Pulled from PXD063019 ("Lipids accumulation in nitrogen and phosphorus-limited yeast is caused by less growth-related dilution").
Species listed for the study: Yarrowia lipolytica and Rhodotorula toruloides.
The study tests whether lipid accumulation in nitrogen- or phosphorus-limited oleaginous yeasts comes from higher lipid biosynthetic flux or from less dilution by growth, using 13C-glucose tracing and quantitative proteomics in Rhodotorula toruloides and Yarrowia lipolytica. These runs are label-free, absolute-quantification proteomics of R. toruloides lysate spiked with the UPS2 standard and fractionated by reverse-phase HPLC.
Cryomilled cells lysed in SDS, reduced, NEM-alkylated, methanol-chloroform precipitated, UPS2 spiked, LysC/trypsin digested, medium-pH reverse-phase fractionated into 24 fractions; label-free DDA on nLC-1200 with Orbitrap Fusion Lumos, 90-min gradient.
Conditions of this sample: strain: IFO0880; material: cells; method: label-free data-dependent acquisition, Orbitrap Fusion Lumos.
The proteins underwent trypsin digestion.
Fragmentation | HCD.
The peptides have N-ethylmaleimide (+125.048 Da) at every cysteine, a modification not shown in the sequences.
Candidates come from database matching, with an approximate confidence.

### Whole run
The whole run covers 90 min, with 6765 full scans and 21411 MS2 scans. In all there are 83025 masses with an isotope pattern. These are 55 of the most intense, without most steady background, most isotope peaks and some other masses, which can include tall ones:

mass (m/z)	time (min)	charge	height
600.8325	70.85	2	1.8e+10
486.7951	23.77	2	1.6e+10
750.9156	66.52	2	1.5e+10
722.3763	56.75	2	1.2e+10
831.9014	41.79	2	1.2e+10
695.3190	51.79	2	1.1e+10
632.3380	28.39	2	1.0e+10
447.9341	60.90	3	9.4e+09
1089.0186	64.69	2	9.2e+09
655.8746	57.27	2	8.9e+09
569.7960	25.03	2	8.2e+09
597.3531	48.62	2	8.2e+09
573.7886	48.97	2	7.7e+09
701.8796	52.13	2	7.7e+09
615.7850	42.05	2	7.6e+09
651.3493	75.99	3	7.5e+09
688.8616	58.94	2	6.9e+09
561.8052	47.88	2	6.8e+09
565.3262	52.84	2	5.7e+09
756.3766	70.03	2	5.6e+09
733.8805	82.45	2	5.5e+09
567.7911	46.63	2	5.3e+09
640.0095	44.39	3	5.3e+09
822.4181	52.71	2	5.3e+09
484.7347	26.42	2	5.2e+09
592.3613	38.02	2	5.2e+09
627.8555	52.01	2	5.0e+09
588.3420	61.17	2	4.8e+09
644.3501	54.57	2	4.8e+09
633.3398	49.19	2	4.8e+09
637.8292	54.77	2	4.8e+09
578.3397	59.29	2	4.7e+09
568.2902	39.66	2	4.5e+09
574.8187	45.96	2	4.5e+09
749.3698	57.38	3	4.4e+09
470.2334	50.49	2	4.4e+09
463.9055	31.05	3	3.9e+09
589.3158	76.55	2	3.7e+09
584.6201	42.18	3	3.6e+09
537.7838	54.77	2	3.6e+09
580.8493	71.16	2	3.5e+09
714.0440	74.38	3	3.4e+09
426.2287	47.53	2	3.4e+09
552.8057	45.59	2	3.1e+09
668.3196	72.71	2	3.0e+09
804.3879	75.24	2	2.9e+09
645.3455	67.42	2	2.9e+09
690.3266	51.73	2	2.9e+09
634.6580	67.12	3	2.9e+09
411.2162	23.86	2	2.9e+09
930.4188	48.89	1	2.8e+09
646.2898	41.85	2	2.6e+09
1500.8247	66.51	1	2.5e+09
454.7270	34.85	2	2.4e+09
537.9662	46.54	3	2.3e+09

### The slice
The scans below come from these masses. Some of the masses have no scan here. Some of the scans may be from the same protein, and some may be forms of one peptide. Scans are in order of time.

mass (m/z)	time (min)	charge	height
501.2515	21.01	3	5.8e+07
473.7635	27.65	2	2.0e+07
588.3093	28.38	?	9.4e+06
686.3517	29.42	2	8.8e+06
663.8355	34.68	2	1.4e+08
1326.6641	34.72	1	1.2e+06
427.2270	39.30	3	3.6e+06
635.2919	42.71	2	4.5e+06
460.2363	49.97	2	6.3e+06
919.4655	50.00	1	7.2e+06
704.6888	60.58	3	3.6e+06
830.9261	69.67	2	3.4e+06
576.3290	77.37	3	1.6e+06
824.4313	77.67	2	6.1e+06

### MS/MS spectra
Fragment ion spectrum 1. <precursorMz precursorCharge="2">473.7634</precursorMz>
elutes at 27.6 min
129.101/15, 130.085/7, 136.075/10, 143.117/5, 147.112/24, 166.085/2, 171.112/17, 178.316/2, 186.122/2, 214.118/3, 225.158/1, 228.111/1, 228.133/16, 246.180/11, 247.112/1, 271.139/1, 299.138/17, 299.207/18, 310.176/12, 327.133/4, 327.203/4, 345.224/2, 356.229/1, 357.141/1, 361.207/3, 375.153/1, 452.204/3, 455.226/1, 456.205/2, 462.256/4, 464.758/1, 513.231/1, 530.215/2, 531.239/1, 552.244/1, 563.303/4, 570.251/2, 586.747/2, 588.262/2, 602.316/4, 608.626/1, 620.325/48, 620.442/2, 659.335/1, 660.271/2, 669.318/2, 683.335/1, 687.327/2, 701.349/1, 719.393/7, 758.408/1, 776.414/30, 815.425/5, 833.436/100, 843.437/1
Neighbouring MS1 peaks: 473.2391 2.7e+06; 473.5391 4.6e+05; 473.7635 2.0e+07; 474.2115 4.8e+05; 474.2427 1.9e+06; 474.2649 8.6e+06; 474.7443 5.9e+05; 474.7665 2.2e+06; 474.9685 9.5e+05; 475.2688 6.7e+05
Possible peptides:
#1 IGGVGTTDVK (prob. 99%)
From: Proteophosphoglycan ppg4 (FGENESH: predicted gene_12.309, A0A0K3CMU7)
Peak annotations:
129.101/15 (y1-H2O), 130.085/7 (y1-NH3), 136.075/10 (unknown), 143.117/5 (a2), 147.112/24 (y1), 166.085/2 (unknown), 171.112/17 (b2), 178.316/2 (unknown), 186.122/2 (unknown), 214.118/3 (int(GGV)), 225.158/1 (unknown), 228.111/1 (unknown), 228.133/16 (b3), 246.180/11 (y2), 247.112/1 (unknown), 271.139/1 (int(GGVG)), 299.138/17 (unknown), 299.207/18 (a4), 310.176/12 (unknown), 327.133/4 (unknown), 327.203/4 (b4), 345.224/2 (unknown), 356.229/1 (unknown), 357.141/1 (unknown), 361.207/3 (y3), 375.153/1 (int(GTTD)), 452.204/3 (unknown), 455.226/1 (unknown), 456.205/2 (unknown), 462.256/4 (y4), 464.758/1 (p-H2O(2+)), 513.231/1 (unknown), 530.215/2 (unknown), 531.239/1 (unknown), 552.244/1 (unknown), 563.303/4 (y5), 570.251/2 (unknown), 586.747/2 (unknown), 588.262/2 (unknown), 602.316/4 (y6-H2O), 608.626/1 (unknown), 620.325/48 (y6), 620.442/2 (unknown), 659.335/1 (unknown), 660.271/2 (unknown), 669.318/2 (unknown), 683.335/1 (b8-H2O), 687.327/2 (unknown), 701.349/1 (b8), 719.393/7 (y7), 758.408/1 (y8-H2O), 776.414/30 (y8), 815.425/5 (y9-H2O), 833.436/100 (y9), 843.437/1 (unknown)

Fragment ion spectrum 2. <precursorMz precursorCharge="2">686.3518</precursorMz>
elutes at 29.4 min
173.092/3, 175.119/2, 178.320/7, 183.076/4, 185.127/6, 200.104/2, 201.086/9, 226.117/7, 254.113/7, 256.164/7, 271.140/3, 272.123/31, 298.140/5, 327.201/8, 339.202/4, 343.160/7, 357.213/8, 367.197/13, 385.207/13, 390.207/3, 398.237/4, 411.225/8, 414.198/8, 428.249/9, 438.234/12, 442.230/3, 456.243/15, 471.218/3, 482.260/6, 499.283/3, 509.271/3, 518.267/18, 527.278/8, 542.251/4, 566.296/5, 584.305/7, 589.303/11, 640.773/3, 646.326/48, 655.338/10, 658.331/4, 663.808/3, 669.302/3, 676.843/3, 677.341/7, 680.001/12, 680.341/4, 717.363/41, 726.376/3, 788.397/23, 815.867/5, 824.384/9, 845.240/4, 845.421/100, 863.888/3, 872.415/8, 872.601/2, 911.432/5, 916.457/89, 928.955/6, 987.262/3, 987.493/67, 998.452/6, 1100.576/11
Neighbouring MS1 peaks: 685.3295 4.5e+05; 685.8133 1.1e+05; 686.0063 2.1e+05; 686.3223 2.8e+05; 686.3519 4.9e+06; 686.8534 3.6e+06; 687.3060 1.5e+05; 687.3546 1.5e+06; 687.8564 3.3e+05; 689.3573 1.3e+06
Possible peptides:
#1 EAALAAGAAGAGAGASR (prob. 99%)
From: RHTO0S20e00562g1_1 (RHTO0S_20e00562g, A0A061BNU2)
Peak annotations:
173.092/3 (a2), 175.119/2 (y1), 178.320/7 (unknown), 183.076/4 (b2-H2O), 185.127/6 (int(AL)), 200.104/2 (int(AAG)), 201.086/9 (b2), 226.117/7 (unknown), 254.113/7 (b3-H2O), 256.164/7 (int(AAL)), 271.140/3 (int(AAGA)), 272.123/31 (b3), 298.140/5 (unknown), 327.201/8 (int(AALA)), 339.202/4 (unknown), 343.160/7 (unknown), 357.213/8 (a4), 367.197/13 (b4-H2O), 385.207/13 (b4), 390.207/3 (y4), 398.237/4 (unknown), 411.225/8 (unknown), 414.198/8 (unknown), 428.249/9 (a5), 438.234/12 (b5-H2O), 442.230/3 (unknown), 456.243/15 (b5), 471.218/3 (unknown), 482.260/6 (unknown), 499.283/3 (a6), 509.271/3 (b6-H2O), 518.267/18 (y6), 527.278/8 (b6), 542.251/4 (unknown), 566.296/5 (b7-H2O), 584.305/7 (b7), 589.303/11 (y7), 640.773/3 (unknown), 646.326/48 (y8), 655.338/10 (b8), 658.331/4 (unknown), 663.808/3 (unknown), 669.302/3 (unknown), 676.843/3 (unknown), 677.341/7 (p-H2O(2+)), 680.001/12 (unknown), 680.341/4 (unknown), 717.363/41 (y9), 726.376/3 (b9), 788.397/23 (y10), 815.867/5 (unknown), 824.384/9 (unknown), 845.240/4 (unknown), 845.421/100 (y11), 863.888/3 (unknown), 872.415/8 (unknown), 872.601/2 (unknown), 911.432/5 (unknown), 916.457/89 (y12), 928.955/6 (unknown), 987.262/3 (unknown), 987.493/67 (y13), 998.452/6 (unknown), 1100.576/11 (y14)

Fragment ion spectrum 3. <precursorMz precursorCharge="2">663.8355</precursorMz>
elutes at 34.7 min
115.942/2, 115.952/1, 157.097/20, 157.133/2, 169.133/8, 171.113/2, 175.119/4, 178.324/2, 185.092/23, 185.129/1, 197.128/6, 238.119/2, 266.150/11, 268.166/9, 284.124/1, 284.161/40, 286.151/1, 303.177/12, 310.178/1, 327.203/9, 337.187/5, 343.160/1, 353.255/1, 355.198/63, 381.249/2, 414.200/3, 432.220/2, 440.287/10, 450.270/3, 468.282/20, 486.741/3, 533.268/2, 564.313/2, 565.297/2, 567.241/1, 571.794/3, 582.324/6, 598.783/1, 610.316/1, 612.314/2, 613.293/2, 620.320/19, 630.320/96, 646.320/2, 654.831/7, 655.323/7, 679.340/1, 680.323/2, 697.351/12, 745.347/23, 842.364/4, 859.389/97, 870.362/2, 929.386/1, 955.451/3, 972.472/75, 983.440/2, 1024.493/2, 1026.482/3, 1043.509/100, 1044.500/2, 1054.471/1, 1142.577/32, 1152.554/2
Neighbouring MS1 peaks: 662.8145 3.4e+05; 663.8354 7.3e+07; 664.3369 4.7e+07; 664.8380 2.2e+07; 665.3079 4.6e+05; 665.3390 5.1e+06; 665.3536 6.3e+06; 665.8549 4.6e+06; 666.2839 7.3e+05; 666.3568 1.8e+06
Possible peptides:
#1 SPVAINDPTEQR (prob. 99%)
From: Tyrosine aminotransferase (AAT19DRAFT_16065, A0A2T0A5M2)
Peak annotations:
115.942/2 (unknown), 115.952/1 (unknown), 157.097/20 (a2), 157.133/2 (int(AI-CO)), 169.133/8 (int(PV-CO)), 171.113/2 (int(VA)), 175.119/4 (y1), 178.324/2 (unknown), 185.092/23 (b2), 185.129/1 (int(AI)), 197.128/6 (int(PV)), 238.119/2 (unknown), 266.150/11 (b3-H2O), 268.166/9 (int(PVA)), 284.124/1 (unknown), 284.161/40 (b3), 286.151/1 (y2-NH3), 303.177/12 (y2), 310.178/1 (unknown), 327.203/9 (a4), 337.187/5 (b4-H2O), 343.160/1 (int(IND)), 353.255/1 (unknown), 355.198/63 (b4), 381.249/2 (int(PVAI)), 414.200/3 (int(AIND)), 432.220/2 (y3), 440.287/10 (a5), 450.270/3 (b5-H2O), 468.282/20 (b5), 486.741/3 (y8(2+)), 533.268/2 (y4), 564.313/2 (b6-H2O), 565.297/2 (b6-NH3), 567.241/1 (unknown), 571.794/3 (y10(2+)), 582.324/6 (b6), 598.783/1 (unknown), 610.316/1 (int(PVAIND)), 612.314/2 (y5-H2O), 613.293/2 (y5-NH3), 620.320/19 (y11(2+)), 630.320/96 (y5), 646.320/2 (unknown), 654.831/7 (p-H2O(2+)), 655.323/7 (p-NH3(2+)), 679.340/1 (b7-H2O), 680.323/2 (b7-NH3), 697.351/12 (b7), 745.347/23 (y6), 842.364/4 (y7-NH3), 859.389/97 (y7), 870.362/2 (unknown), 929.386/1 (unknown), 955.451/3 (y8-NH3), 972.472/75 (y8), 983.440/2 (unknown), 1024.493/2 (b10), 1026.482/3 (y9-NH3), 1043.509/100 (y9), 1044.500/2 (unknown), 1054.471/1 (unknown), 1142.577/32 (y10), 1152.554/2 (b11)

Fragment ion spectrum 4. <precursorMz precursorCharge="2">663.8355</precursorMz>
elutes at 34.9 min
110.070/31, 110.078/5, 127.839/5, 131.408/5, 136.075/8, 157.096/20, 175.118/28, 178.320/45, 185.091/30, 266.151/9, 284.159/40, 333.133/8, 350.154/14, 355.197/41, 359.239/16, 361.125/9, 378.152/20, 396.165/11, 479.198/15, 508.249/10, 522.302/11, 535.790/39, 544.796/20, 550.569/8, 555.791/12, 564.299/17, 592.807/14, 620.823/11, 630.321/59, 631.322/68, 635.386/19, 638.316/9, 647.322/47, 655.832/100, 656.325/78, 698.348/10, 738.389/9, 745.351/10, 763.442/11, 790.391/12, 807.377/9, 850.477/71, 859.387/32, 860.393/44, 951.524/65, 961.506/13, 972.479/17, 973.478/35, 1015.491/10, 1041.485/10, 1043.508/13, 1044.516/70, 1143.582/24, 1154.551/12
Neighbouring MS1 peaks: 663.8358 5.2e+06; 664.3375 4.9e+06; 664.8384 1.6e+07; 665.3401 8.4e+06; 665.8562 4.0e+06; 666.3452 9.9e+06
Same precursor as scan 3 and at about the same time. Recurring here: scan 3's b3, b4, y1, y5, y6, y7, y8 and y9.
Possible peptides:
#1 SPVAINDPTEQR (prob. 99%)
From: Tyrosine aminotransferase (AAT19DRAFT_16065, A0A2T0A5M2)
Peak annotations:
110.070/31 (unknown), 110.078/5 (unknown), 127.839/5 (unknown), 131.408/5 (unknown), 136.075/8 (unknown), 157.096/20 (a2), 175.118/28 (y1), 178.320/45 (unknown), 185.091/30 (b2), 266.151/9 (b3-H2O), 284.159/40 (b3), 333.133/8 (unknown), 350.154/14 (unknown), 355.197/41 (b4), 359.239/16 (unknown), 361.125/9 (unknown), 378.152/20 (unknown), 396.165/11 (unknown), 479.198/15 (unknown), 508.249/10 (unknown), 522.302/11 (unknown), 535.790/39 (unknown), 544.796/20 (unknown), 550.569/8 (unknown), 555.791/12 (unknown), 564.299/17 (unknown), 592.807/14 (unknown), 620.823/11 (unknown), 630.321/59 (y5), 631.322/68 (unknown), 635.386/19 (unknown), 638.316/9 (unknown), 647.322/47 (unknown), 655.832/100 (unknown), 656.325/78 (unknown), 698.348/10 (unknown), 738.389/9 (unknown), 745.351/10 (y6), 763.442/11 (unknown), 790.391/12 (unknown), 807.377/9 (unknown), 850.477/71 (unknown), 859.387/32 (y7), 860.393/44 (unknown), 951.524/65 (unknown), 961.506/13 (unknown), 972.479/17 (y8), 973.478/35 (unknown), 1015.491/10 (unknown), 1041.485/10 (unknown), 1043.508/13 (y9), 1044.516/70 (unknown), 1143.582/24 (unknown), 1154.551/12 (unknown)

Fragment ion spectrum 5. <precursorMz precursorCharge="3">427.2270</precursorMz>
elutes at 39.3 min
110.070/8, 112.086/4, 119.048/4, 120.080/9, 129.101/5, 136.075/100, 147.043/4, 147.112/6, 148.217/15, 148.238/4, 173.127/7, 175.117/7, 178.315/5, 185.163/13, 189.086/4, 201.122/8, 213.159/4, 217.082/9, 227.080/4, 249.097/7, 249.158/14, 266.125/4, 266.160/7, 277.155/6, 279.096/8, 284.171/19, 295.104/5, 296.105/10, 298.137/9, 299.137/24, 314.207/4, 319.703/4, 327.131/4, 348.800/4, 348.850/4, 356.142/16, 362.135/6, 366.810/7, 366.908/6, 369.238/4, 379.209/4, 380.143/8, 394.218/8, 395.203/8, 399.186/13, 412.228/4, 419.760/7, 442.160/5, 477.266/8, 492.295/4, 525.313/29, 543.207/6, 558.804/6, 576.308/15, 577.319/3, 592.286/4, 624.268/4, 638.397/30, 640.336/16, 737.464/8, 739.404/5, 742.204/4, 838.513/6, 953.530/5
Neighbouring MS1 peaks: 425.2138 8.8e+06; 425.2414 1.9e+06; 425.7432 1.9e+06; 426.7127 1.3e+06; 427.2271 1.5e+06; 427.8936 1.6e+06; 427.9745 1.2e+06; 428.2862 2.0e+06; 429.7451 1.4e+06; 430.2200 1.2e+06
Possible peptides:
#1 YYDTVIIQHK (prob. 99%)
From: Dolichyl-phosphate-mannose--protein mannosyltransferase (AAT19DRAFT_12121, A0A2T0AFD7)
Peak annotations:
110.070/8 (immonium H), 112.086/4 (unknown), 119.048/4 (unknown), 120.080/9 (unknown), 129.101/5 (y1-H2O), 136.075/100 (immonium Y), 147.043/4 (unknown), 147.112/6 (y1), 148.217/15 (unknown), 148.238/4 (unknown), 173.127/7 (int(TV-CO)), 175.117/7 (unknown), 178.315/5 (unknown), 185.163/13 (int(VI-CO)), 189.086/4 (int(DT-CO)), 201.122/8 (int(TV)), 213.159/4 (int(VI)), 217.082/9 (int(DT)), 227.080/4 (unknown), 249.097/7 (unknown), 249.158/14 (unknown), 266.125/4 (int(QH)), 266.160/7 (y2-H2O), 277.155/6 (unknown), 279.096/8 (int(YD)), 284.171/19 (y2), 295.104/5 (unknown), 296.105/10 (unknown), 298.137/9 (unknown), 299.137/24 (a2), 314.207/4 (int(TVI)), 319.703/4 (y5(2+)), 327.131/4 (b2), 348.800/4 (unknown), 348.850/4 (unknown), 356.142/16 (unknown), 362.135/6 (int(YDT-H2O)), 366.810/7 (unknown), 366.908/6 (unknown), 369.238/4 (y6(2+)), 379.209/4 (int(IQH)), 380.143/8 (int(YDT)), 394.218/8 (y3-H2O), 395.203/8 (y3-NH3), 399.186/13 (unknown), 412.228/4 (y3), 419.760/7 (y7(2+)), 442.160/5 (b3), 477.266/8 (unknown), 492.295/4 (int(IIQH)), 525.313/29 (y4), 543.207/6 (b4), 558.804/6 (y9(2+)), 576.308/15 (unknown), 577.319/3 (unknown), 592.286/4 (unknown), 624.268/4 (b5-H2O), 638.397/30 (y5), 640.336/16 (p(2+)), 737.464/8 (y6), 739.404/5 (unknown), 742.204/4 (unknown), 838.513/6 (y7), 953.530/5 (y8)

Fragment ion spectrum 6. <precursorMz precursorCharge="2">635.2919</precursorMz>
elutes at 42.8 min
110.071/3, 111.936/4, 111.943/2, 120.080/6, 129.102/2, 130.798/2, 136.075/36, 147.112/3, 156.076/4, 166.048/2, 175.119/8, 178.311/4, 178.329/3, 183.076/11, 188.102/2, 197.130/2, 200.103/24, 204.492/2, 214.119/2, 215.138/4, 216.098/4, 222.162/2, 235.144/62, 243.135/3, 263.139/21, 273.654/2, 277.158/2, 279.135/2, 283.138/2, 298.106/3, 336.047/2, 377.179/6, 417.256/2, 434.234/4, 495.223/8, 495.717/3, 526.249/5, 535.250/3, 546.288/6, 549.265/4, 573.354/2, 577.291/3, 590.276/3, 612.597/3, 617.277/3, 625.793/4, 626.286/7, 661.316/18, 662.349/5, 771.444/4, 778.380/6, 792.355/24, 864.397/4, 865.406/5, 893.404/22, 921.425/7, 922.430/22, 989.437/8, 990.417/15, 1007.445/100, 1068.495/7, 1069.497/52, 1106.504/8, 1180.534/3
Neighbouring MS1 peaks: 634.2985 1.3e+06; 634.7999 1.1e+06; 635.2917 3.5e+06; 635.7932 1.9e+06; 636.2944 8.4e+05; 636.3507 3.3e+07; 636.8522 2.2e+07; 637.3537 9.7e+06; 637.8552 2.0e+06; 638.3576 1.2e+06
Possible peptides:
#1 YVNTMDELER (prob. 99%)
From: Tyrosine aminotransferase (AAT19DRAFT_16065, A0A2T0A5M2)
Peak annotations:
110.071/3 (unknown), 111.936/4 (unknown), 111.943/2 (unknown), 120.080/6 (unknown), 129.102/2 (unknown), 130.798/2 (unknown), 136.075/36 (immonium Y), 147.112/3 (unknown), 156.076/4 (unknown), 166.048/2 (unknown), 175.119/8 (y1), 178.311/4 (unknown), 178.329/3 (unknown), 183.076/11 (unknown), 188.102/2 (int(NT-CO)), 197.130/2 (unknown), 200.103/24 (unknown), 204.492/2 (unknown), 214.119/2 (int(VN)), 215.138/4 (int(EL-CO)), 216.098/4 (int(NT)), 222.162/2 (unknown), 235.144/62 (a2), 243.135/3 (int(EL)), 263.139/21 (b2), 273.654/2 (unknown), 277.158/2 (unknown), 279.135/2 (unknown), 283.138/2 (unknown), 298.106/3 (unknown), 336.047/2 (unknown), 377.179/6 (b3), 417.256/2 (unknown), 434.234/4 (unknown), 495.223/8 (y8-H2O(2+)), 495.717/3 (y8-NH3(2+)), 526.249/5 (unknown), 535.250/3 (unknown), 546.288/6 (y4), 549.265/4 (unknown), 573.354/2 (unknown), 577.291/3 (unknown), 590.276/3 (unknown), 612.597/3 (unknown), 617.277/3 (unknown), 625.793/4 (unknown), 626.286/7 (p-H2O(2+)), 661.316/18 (y5), 662.349/5 (unknown), 771.444/4 (unknown), 778.380/6 (unknown), 792.355/24 (y6), 864.397/4 (unknown), 865.406/5 (unknown), 893.404/22 (y7), 921.425/7 (unknown), 922.430/22 (unknown), 989.437/8 (y8-H2O), 990.417/15 (y8-NH3), 1007.445/100 (y8), 1068.495/7 (unknown), 1069.497/52 (unknown), 1106.504/8 (y9), 1180.534/3 (unknown)

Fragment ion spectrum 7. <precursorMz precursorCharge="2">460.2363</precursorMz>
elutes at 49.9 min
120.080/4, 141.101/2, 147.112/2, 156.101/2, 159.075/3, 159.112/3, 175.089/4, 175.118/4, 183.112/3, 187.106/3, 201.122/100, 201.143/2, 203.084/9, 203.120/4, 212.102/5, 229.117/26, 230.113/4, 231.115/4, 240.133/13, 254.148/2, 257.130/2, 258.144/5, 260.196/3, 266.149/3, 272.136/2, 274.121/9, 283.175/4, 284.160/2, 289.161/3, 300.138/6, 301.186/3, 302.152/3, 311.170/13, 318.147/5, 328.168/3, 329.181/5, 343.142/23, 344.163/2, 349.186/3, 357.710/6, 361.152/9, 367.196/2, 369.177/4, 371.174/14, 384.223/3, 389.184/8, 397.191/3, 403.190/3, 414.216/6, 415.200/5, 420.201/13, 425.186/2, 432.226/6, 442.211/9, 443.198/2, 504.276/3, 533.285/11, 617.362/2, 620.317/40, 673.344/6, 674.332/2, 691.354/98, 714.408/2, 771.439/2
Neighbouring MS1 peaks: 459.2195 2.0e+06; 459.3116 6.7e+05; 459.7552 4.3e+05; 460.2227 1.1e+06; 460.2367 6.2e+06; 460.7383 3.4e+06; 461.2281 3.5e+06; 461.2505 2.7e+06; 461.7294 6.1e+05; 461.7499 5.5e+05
Possible peptides:
#1 DIASIMNR (prob. 99%)
From: Tyrosine aminotransferase (AAT19DRAFT_16065, A0A2T0A5M2)
Peak annotations:
120.080/4 (unknown), 141.101/2 (unknown), 147.112/2 (unknown), 156.101/2 (unknown), 159.075/3 (int(AS)), 159.112/3 (unknown), 175.089/4 (unknown), 175.118/4 (y1), 183.112/3 (unknown), 187.106/3 (unknown), 201.122/100 (a2), 201.143/2 (unknown), 203.084/9 (unknown), 203.120/4 (unknown), 212.102/5 (unknown), 229.117/26 (b2), 230.113/4 (unknown), 231.115/4 (unknown), 240.133/13 (unknown), 254.148/2 (unknown), 257.130/2 (unknown), 258.144/5 (unknown), 260.196/3 (unknown), 266.149/3 (unknown), 272.136/2 (y2-NH3), 274.121/9 (unknown), 283.175/4 (unknown), 284.160/2 (unknown), 289.161/3 (y2), 300.138/6 (unknown), 301.186/3 (unknown), 302.152/3 (y5-NH3(2+)), 311.170/13 (unknown), 318.147/5 (unknown), 328.168/3 (unknown), 329.181/5 (unknown), 343.142/23 (unknown), 344.163/2 (unknown), 349.186/3 (unknown), 357.710/6 (unknown), 361.152/9 (unknown), 367.196/2 (unknown), 369.177/4 (b4-H2O), 371.174/14 (unknown), 384.223/3 (unknown), 389.184/8 (unknown), 397.191/3 (unknown), 403.190/3 (unknown), 414.216/6 (unknown), 415.200/5 (unknown), 420.201/13 (y3), 425.186/2 (unknown), 432.226/6 (unknown), 442.211/9 (unknown), 443.198/2 (unknown), 504.276/3 (unknown), 533.285/11 (y4), 617.362/2 (unknown), 620.317/40 (y5), 673.344/6 (y6-H2O), 674.332/2 (y6-NH3), 691.354/98 (y6), 714.408/2 (unknown), 771.439/2 (unknown)

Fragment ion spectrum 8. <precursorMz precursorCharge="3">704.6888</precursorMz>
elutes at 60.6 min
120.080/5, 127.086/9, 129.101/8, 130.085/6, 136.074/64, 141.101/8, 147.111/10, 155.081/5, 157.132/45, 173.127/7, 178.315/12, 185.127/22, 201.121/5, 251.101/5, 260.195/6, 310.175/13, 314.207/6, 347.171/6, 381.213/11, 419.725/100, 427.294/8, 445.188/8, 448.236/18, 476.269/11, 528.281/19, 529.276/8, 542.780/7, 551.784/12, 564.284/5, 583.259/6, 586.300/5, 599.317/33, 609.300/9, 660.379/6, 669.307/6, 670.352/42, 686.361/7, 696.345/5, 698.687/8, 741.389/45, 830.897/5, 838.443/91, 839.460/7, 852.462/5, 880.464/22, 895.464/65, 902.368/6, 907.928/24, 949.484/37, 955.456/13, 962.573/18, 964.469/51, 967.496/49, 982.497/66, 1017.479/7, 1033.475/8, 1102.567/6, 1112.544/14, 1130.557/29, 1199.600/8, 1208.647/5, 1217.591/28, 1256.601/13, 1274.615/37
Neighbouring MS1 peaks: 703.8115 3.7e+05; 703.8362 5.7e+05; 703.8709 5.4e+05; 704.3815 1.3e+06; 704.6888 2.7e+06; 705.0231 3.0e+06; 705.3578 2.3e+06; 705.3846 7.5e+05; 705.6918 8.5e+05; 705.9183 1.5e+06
Possible peptides:
#1 AIIGPHAGYSYSGPAAAFAYK (prob. 99%)
From: RHTO0S11e04214g1_1 (RHTO0S_11e04214g, A0A061B8Q6)
Peak annotations:
120.080/5 (immonium F), 127.086/9 (int(GP-CO)), 129.101/8 (y1-H2O), 130.085/6 (y1-NH3), 136.074/64 (immonium Y), 141.101/8 (unknown), 147.111/10 (y1), 155.081/5 (int(GP)), 157.132/45 (a2), 173.127/7 (unknown), 178.315/12 (unknown), 185.127/22 (b2), 201.121/5 (unknown), 251.101/5 (int(YS)), 260.195/6 (unknown), 310.175/13 (y2), 314.207/6 (unknown), 347.171/6 (unknown), 381.213/11 (y3), 419.725/100 (y8(2+)), 427.294/8 (unknown), 445.188/8 (unknown), 448.236/18 (y9(2+)), 476.269/11 (unknown), 528.281/19 (y4), 529.276/8 (int(PAAAFA)), 542.780/7 (unknown), 551.784/12 (unknown), 564.284/5 (unknown), 583.259/6 (unknown), 586.300/5 (unknown), 599.317/33 (y5), 609.300/9 (b12(2+)), 660.379/6 (b7), 669.307/6 (unknown), 670.352/42 (y6), 686.361/7 (unknown), 696.345/5 (unknown), 698.687/8 (p-H2O(3+)), 741.389/45 (y7), 830.897/5 (y16(2+)), 838.443/91 (y8), 839.460/7 (unknown), 852.462/5 (unknown), 880.464/22 (b9), 895.464/65 (y9), 902.368/6 (unknown), 907.928/24 (y18(2+)), 949.484/37 (b10-H2O), 955.456/13 (y19-H2O(2+)), 962.573/18 (unknown), 964.469/51 (y19(2+)), 967.496/49 (b10), 982.497/66 (y10), 1017.479/7 (unknown), 1033.475/8 (unknown), 1102.567/6 (a11), 1112.544/14 (b11-H2O), 1130.557/29 (b11), 1199.600/8 (unknown), 1208.647/5 (unknown), 1217.591/28 (b12), 1256.601/13 (b13-H2O), 1274.615/37 (b13)

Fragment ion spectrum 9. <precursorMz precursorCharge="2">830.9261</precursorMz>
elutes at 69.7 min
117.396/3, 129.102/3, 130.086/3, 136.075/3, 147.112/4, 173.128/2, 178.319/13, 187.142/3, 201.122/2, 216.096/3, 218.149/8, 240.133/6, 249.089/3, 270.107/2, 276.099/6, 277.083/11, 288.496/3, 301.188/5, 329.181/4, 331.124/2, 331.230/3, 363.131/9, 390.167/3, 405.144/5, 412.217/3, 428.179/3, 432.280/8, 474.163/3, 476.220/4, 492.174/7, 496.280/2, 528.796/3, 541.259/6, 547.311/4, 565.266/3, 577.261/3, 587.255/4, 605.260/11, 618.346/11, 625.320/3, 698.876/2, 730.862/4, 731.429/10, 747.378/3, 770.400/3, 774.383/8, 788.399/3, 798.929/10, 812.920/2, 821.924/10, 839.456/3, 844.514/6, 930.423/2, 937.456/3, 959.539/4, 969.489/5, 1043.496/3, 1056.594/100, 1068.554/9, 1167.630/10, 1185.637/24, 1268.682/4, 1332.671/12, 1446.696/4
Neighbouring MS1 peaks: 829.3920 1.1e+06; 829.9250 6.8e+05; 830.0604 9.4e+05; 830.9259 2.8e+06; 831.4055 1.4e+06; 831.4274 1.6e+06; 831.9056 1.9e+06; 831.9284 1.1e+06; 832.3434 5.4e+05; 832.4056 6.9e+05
Possible peptides:
#1 LSGAM(+15.99)EPDLLADTLAK (prob. 99%)
From: mRNA transport regulator 3 (FGENESH: predicted gene_2.71, A0A0K3CCZ3)
Peak annotations:
117.396/3 (unknown), 129.102/3 (y1-H2O), 130.086/3 (y1-NH3), 136.075/3 (unknown), 147.112/4 (y1), 173.128/2 (a2), 178.319/13 (unknown), 187.142/3 (unknown), 201.122/2 (b2), 216.096/3 (int(SGA)), 218.149/8 (y2), 240.133/6 (b3-H2O), 249.089/3 (int(M(+15.99)E-CO)), 270.107/2 (unknown), 276.099/6 (int(GAM(+15.99))), 277.083/11 (int(M(+15.99)E)), 288.496/3 (unknown), 301.188/5 (a4), 329.181/4 (b4), 331.124/2 (unknown), 331.230/3 (y3), 363.131/9 (int(SGAM(+15.99))), 390.167/3 (unknown), 405.144/5 (int(GAM(+15.99)E)), 412.217/3 (b5-CH4SO), 428.179/3 (unknown), 432.280/8 (y4), 474.163/3 (unknown), 476.220/4 (b5), 492.174/7 (unknown), 496.280/2 (unknown), 528.796/3 (y10(2+)), 541.259/6 (b6-CH4SO), 547.311/4 (y5), 565.266/3 (unknown), 577.261/3 (a6), 587.255/4 (b6-H2O), 605.260/11 (b6), 618.346/11 (y6), 625.320/3 (int(PDLLAD)), 698.876/2 (unknown), 730.862/4 (y14(2+)), 731.429/10 (y7), 747.378/3 (unknown), 770.400/3 (unknown), 774.383/8 (y15(2+)), 788.399/3 (unknown), 798.929/10 (p-CH4SO(2+)), 812.920/2 (unknown), 821.924/10 (p-H2O(2+)), 839.456/3 (unknown), 844.514/6 (y8), 930.423/2 (b9), 937.456/3 (unknown), 959.539/4 (y9), 969.489/5 (unknown), 1043.496/3 (b10), 1056.594/100 (y10), 1068.554/9 (unknown), 1167.630/10 (y11-H2O), 1185.637/24 (y11), 1268.682/4 (unknown), 1332.671/12 (y12), 1446.696/4 (unknown)

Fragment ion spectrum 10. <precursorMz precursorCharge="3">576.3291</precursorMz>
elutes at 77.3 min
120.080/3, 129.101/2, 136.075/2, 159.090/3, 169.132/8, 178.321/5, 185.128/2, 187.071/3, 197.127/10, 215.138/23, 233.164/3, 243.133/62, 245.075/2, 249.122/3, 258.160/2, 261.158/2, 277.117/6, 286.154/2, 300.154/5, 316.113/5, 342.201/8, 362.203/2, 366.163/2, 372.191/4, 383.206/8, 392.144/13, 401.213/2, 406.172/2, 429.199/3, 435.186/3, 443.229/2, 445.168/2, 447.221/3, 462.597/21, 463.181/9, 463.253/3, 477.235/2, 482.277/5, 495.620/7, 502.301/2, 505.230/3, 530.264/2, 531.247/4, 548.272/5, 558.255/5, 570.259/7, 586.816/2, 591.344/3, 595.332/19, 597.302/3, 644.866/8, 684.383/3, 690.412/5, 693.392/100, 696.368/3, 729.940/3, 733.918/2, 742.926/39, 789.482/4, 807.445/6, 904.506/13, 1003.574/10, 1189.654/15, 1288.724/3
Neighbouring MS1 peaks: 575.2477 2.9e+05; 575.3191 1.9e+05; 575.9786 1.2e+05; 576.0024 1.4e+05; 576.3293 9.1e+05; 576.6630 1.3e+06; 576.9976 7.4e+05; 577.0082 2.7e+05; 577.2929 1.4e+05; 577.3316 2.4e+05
Possible peptides:
#1 LEVPVWVDVVKTGTGK (prob. 99%)
From: BY PROTMAP: gi|472581449|gb|EMS19183.1| 40S ribosomal protein s19 [Rhodosporidium toruloides NP11] gi|647397100|emb|CDR39868.1| RHTO0S04e11188g1_1 [Rhodosporidium toruloides] (FGENESH: predicted gene_8.452, A0A0K3CNI1)
Peak annotations:
120.080/3 (unknown), 129.101/2 (y1-H2O), 136.075/2 (unknown), 159.090/3 (immonium W), 169.132/8 (int(VP-CO)), 178.321/5 (unknown), 185.128/2 (unknown), 187.071/3 (unknown), 197.127/10 (int(VP)), 215.138/23 (a2), 233.164/3 (unknown), 243.133/62 (b2), 245.075/2 (unknown), 249.122/3 (unknown), 258.160/2 (int(VW-CO)), 261.158/2 (unknown), 277.117/6 (unknown), 286.154/2 (int(VW)), 300.154/5 (unknown), 316.113/5 (unknown), 342.201/8 (b3), 362.203/2 (y4), 366.163/2 (unknown), 372.191/4 (unknown), 383.206/8 (int(PVW)), 392.144/13 (unknown), 401.213/2 (unknown), 406.172/2 (unknown), 429.199/3 (unknown), 435.186/3 (unknown), 443.229/2 (unknown), 445.168/2 (unknown), 447.221/3 (unknown), 462.597/21 (y13(3+)), 463.181/9 (unknown), 463.253/3 (y5), 477.235/2 (unknown), 482.277/5 (int(VPVW)), 495.620/7 (y14(3+)), 502.301/2 (unknown), 505.230/3 (unknown), 530.264/2 (unknown), 531.247/4 (unknown), 548.272/5 (unknown), 558.255/5 (unknown), 570.259/7 (unknown), 586.816/2 (y11-NH3(2+)), 591.344/3 (y6), 595.332/19 (y11(2+)), 597.302/3 (int(PVWVD)), 644.866/8 (y12(2+)), 684.383/3 (y13-H2O(2+)), 690.412/5 (y7), 693.392/100 (y13(2+)), 696.368/3 (int(PVWVDV)), 729.940/3 (unknown), 733.918/2 (y14-H2O(2+)), 742.926/39 (y14(2+)), 789.482/4 (y8), 807.445/6 (y15(2+)), 904.506/13 (y9), 1003.574/10 (y10), 1189.654/15 (y11), 1288.724/3 (y12)

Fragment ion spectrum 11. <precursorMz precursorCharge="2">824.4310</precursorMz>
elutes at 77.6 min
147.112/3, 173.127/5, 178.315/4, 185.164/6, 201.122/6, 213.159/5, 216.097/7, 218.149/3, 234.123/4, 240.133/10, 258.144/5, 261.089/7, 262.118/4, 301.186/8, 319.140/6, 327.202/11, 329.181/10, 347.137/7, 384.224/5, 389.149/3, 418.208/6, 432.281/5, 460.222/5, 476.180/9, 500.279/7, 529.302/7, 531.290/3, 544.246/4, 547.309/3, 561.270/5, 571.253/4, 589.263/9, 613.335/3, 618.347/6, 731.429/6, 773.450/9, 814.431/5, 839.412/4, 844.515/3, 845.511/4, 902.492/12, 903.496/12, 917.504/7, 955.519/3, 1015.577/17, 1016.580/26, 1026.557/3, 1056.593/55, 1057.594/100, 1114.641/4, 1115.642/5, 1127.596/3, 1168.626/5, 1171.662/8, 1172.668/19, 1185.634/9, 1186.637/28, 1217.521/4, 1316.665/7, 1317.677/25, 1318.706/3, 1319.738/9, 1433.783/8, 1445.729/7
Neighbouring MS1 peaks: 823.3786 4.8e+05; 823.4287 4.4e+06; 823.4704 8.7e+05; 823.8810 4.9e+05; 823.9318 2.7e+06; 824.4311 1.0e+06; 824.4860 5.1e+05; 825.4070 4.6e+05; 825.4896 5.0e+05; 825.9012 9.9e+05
Possible peptides:
#1 LSGAMEPDLLADTLAK at M+3 (prob. 99%)
From: mRNA transport regulator 3 (FGENESH: predicted gene_2.71, A0A0K3CCZ3)
Peak annotations:
147.112/3 (y1), 173.127/5 (a2), 178.315/4 (unknown), 185.164/6 (unknown), 201.122/6 (b2), 213.159/5 (unknown), 216.097/7 (int(SGA)), 218.149/3 (y2), 234.123/4 (unknown), 240.133/10 (b3-H2O), 258.144/5 (b3), 261.089/7 (unknown), 262.118/4 (unknown), 301.186/8 (a4), 319.140/6 (unknown), 327.202/11 (unknown), 329.181/10 (b4), 347.137/7 (int(SGAM)), 384.224/5 (unknown), 389.149/3 (int(GAME)), 418.208/6 (unknown), 432.281/5 (y4), 460.222/5 (b5), 476.180/9 (unknown), 500.279/7 (unknown), 529.302/7 (y5-H2O), 531.290/3 (unknown), 544.246/4 (unknown), 547.309/3 (y5), 561.270/5 (a6), 571.253/4 (b6-H2O), 589.263/9 (b6), 613.335/3 (unknown), 618.347/6 (y6), 731.429/6 (y7), 773.450/9 (unknown), 814.431/5 (unknown), 839.412/4 (unknown), 844.515/3 (y8), 845.511/4 (y8 13C), 902.492/12 (unknown), 903.496/12 (unknown), 917.504/7 (unknown), 955.519/3 (unknown), 1015.577/17 (unknown), 1016.580/26 (unknown), 1026.557/3 (unknown), 1056.593/55 (y10), 1057.594/100 (y10 13C), 1114.641/4 (unknown), 1115.642/5 (unknown), 1127.596/3 (unknown), 1168.626/5 (unknown), 1171.662/8 (unknown), 1172.668/19 (unknown), 1185.634/9 (y11), 1186.637/28 (y11 13C), 1217.521/4 (unknown), 1316.665/7 (y12), 1317.677/25 (y12 13C), 1318.706/3 (unknown), 1319.738/9 (unknown), 1433.783/8 (unknown), 1445.729/7 (unknown)

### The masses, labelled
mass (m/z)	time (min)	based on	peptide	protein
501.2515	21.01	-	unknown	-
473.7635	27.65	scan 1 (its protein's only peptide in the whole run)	IGGVGTTDVK	Proteophosphoglycan ppg4 (A0A0K3CMU7) (rests on one peptide)
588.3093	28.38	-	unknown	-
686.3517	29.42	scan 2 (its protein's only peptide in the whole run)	EAALAAGAAGAGAGASR	RHTO0S20e00562g1_1 (A0A061BNU2) (rests on one peptide)
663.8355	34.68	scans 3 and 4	SPVAINDPTEQR	Tyrosine aminotransferase (A0A2T0A5M2)
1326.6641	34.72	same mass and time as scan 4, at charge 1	SPVAINDPTEQR	Tyrosine aminotransferase (A0A2T0A5M2)
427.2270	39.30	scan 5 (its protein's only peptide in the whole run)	YYDTVIIQHK	Dolichyl-phosphate-mannose--protein mannosyltransferase (A0A2T0AFD7) (rests on one peptide)
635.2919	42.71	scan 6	YVNTMDELER	Tyrosine aminotransferase (A0A2T0A5M2)
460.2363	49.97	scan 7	DIASIMNR	Tyrosine aminotransferase (A0A2T0A5M2)
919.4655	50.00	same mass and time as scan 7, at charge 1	DIASIMNR	Tyrosine aminotransferase (A0A2T0A5M2)
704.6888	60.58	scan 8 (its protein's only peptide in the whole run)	AIIGPHAGYSYSGPAAAFAYK	RHTO0S11e04214g1_1 (A0A061B8Q6) (rests on one peptide)
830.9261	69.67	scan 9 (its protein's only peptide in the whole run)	LSGAM(+15.99)EPDLLADTLAK	mRNA transport regulator 3 (A0A0K3CCZ3) (rests on one peptide)
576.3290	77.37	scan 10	LEVPVWVDVVKTGTGK	BY PROTMAP: gi|472581449|gb|EMS19183.1| 40S ribosomal protein s19 [Rhodosporidium toruloides NP11] gi|647397100|emb|CDR39868.1| RHTO0S04e11188g1_1 [Rhodosporidium toruloides] (A0A0K3CNI1)
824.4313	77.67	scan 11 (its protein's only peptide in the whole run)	LSGAMEPDLLADTLAK at M+3	mRNA transport regulator 3 (A0A0K3CCZ3) (rests on one peptide)

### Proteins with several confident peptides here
- Scans 3, 4, 6 and 7: 3 peptides of Tyrosine aminotransferase (AAT19DRAFT_16065, A0A2T0A5M2). These scans cover residues 2-13, 221-228 and 346-355 of its 450 residues.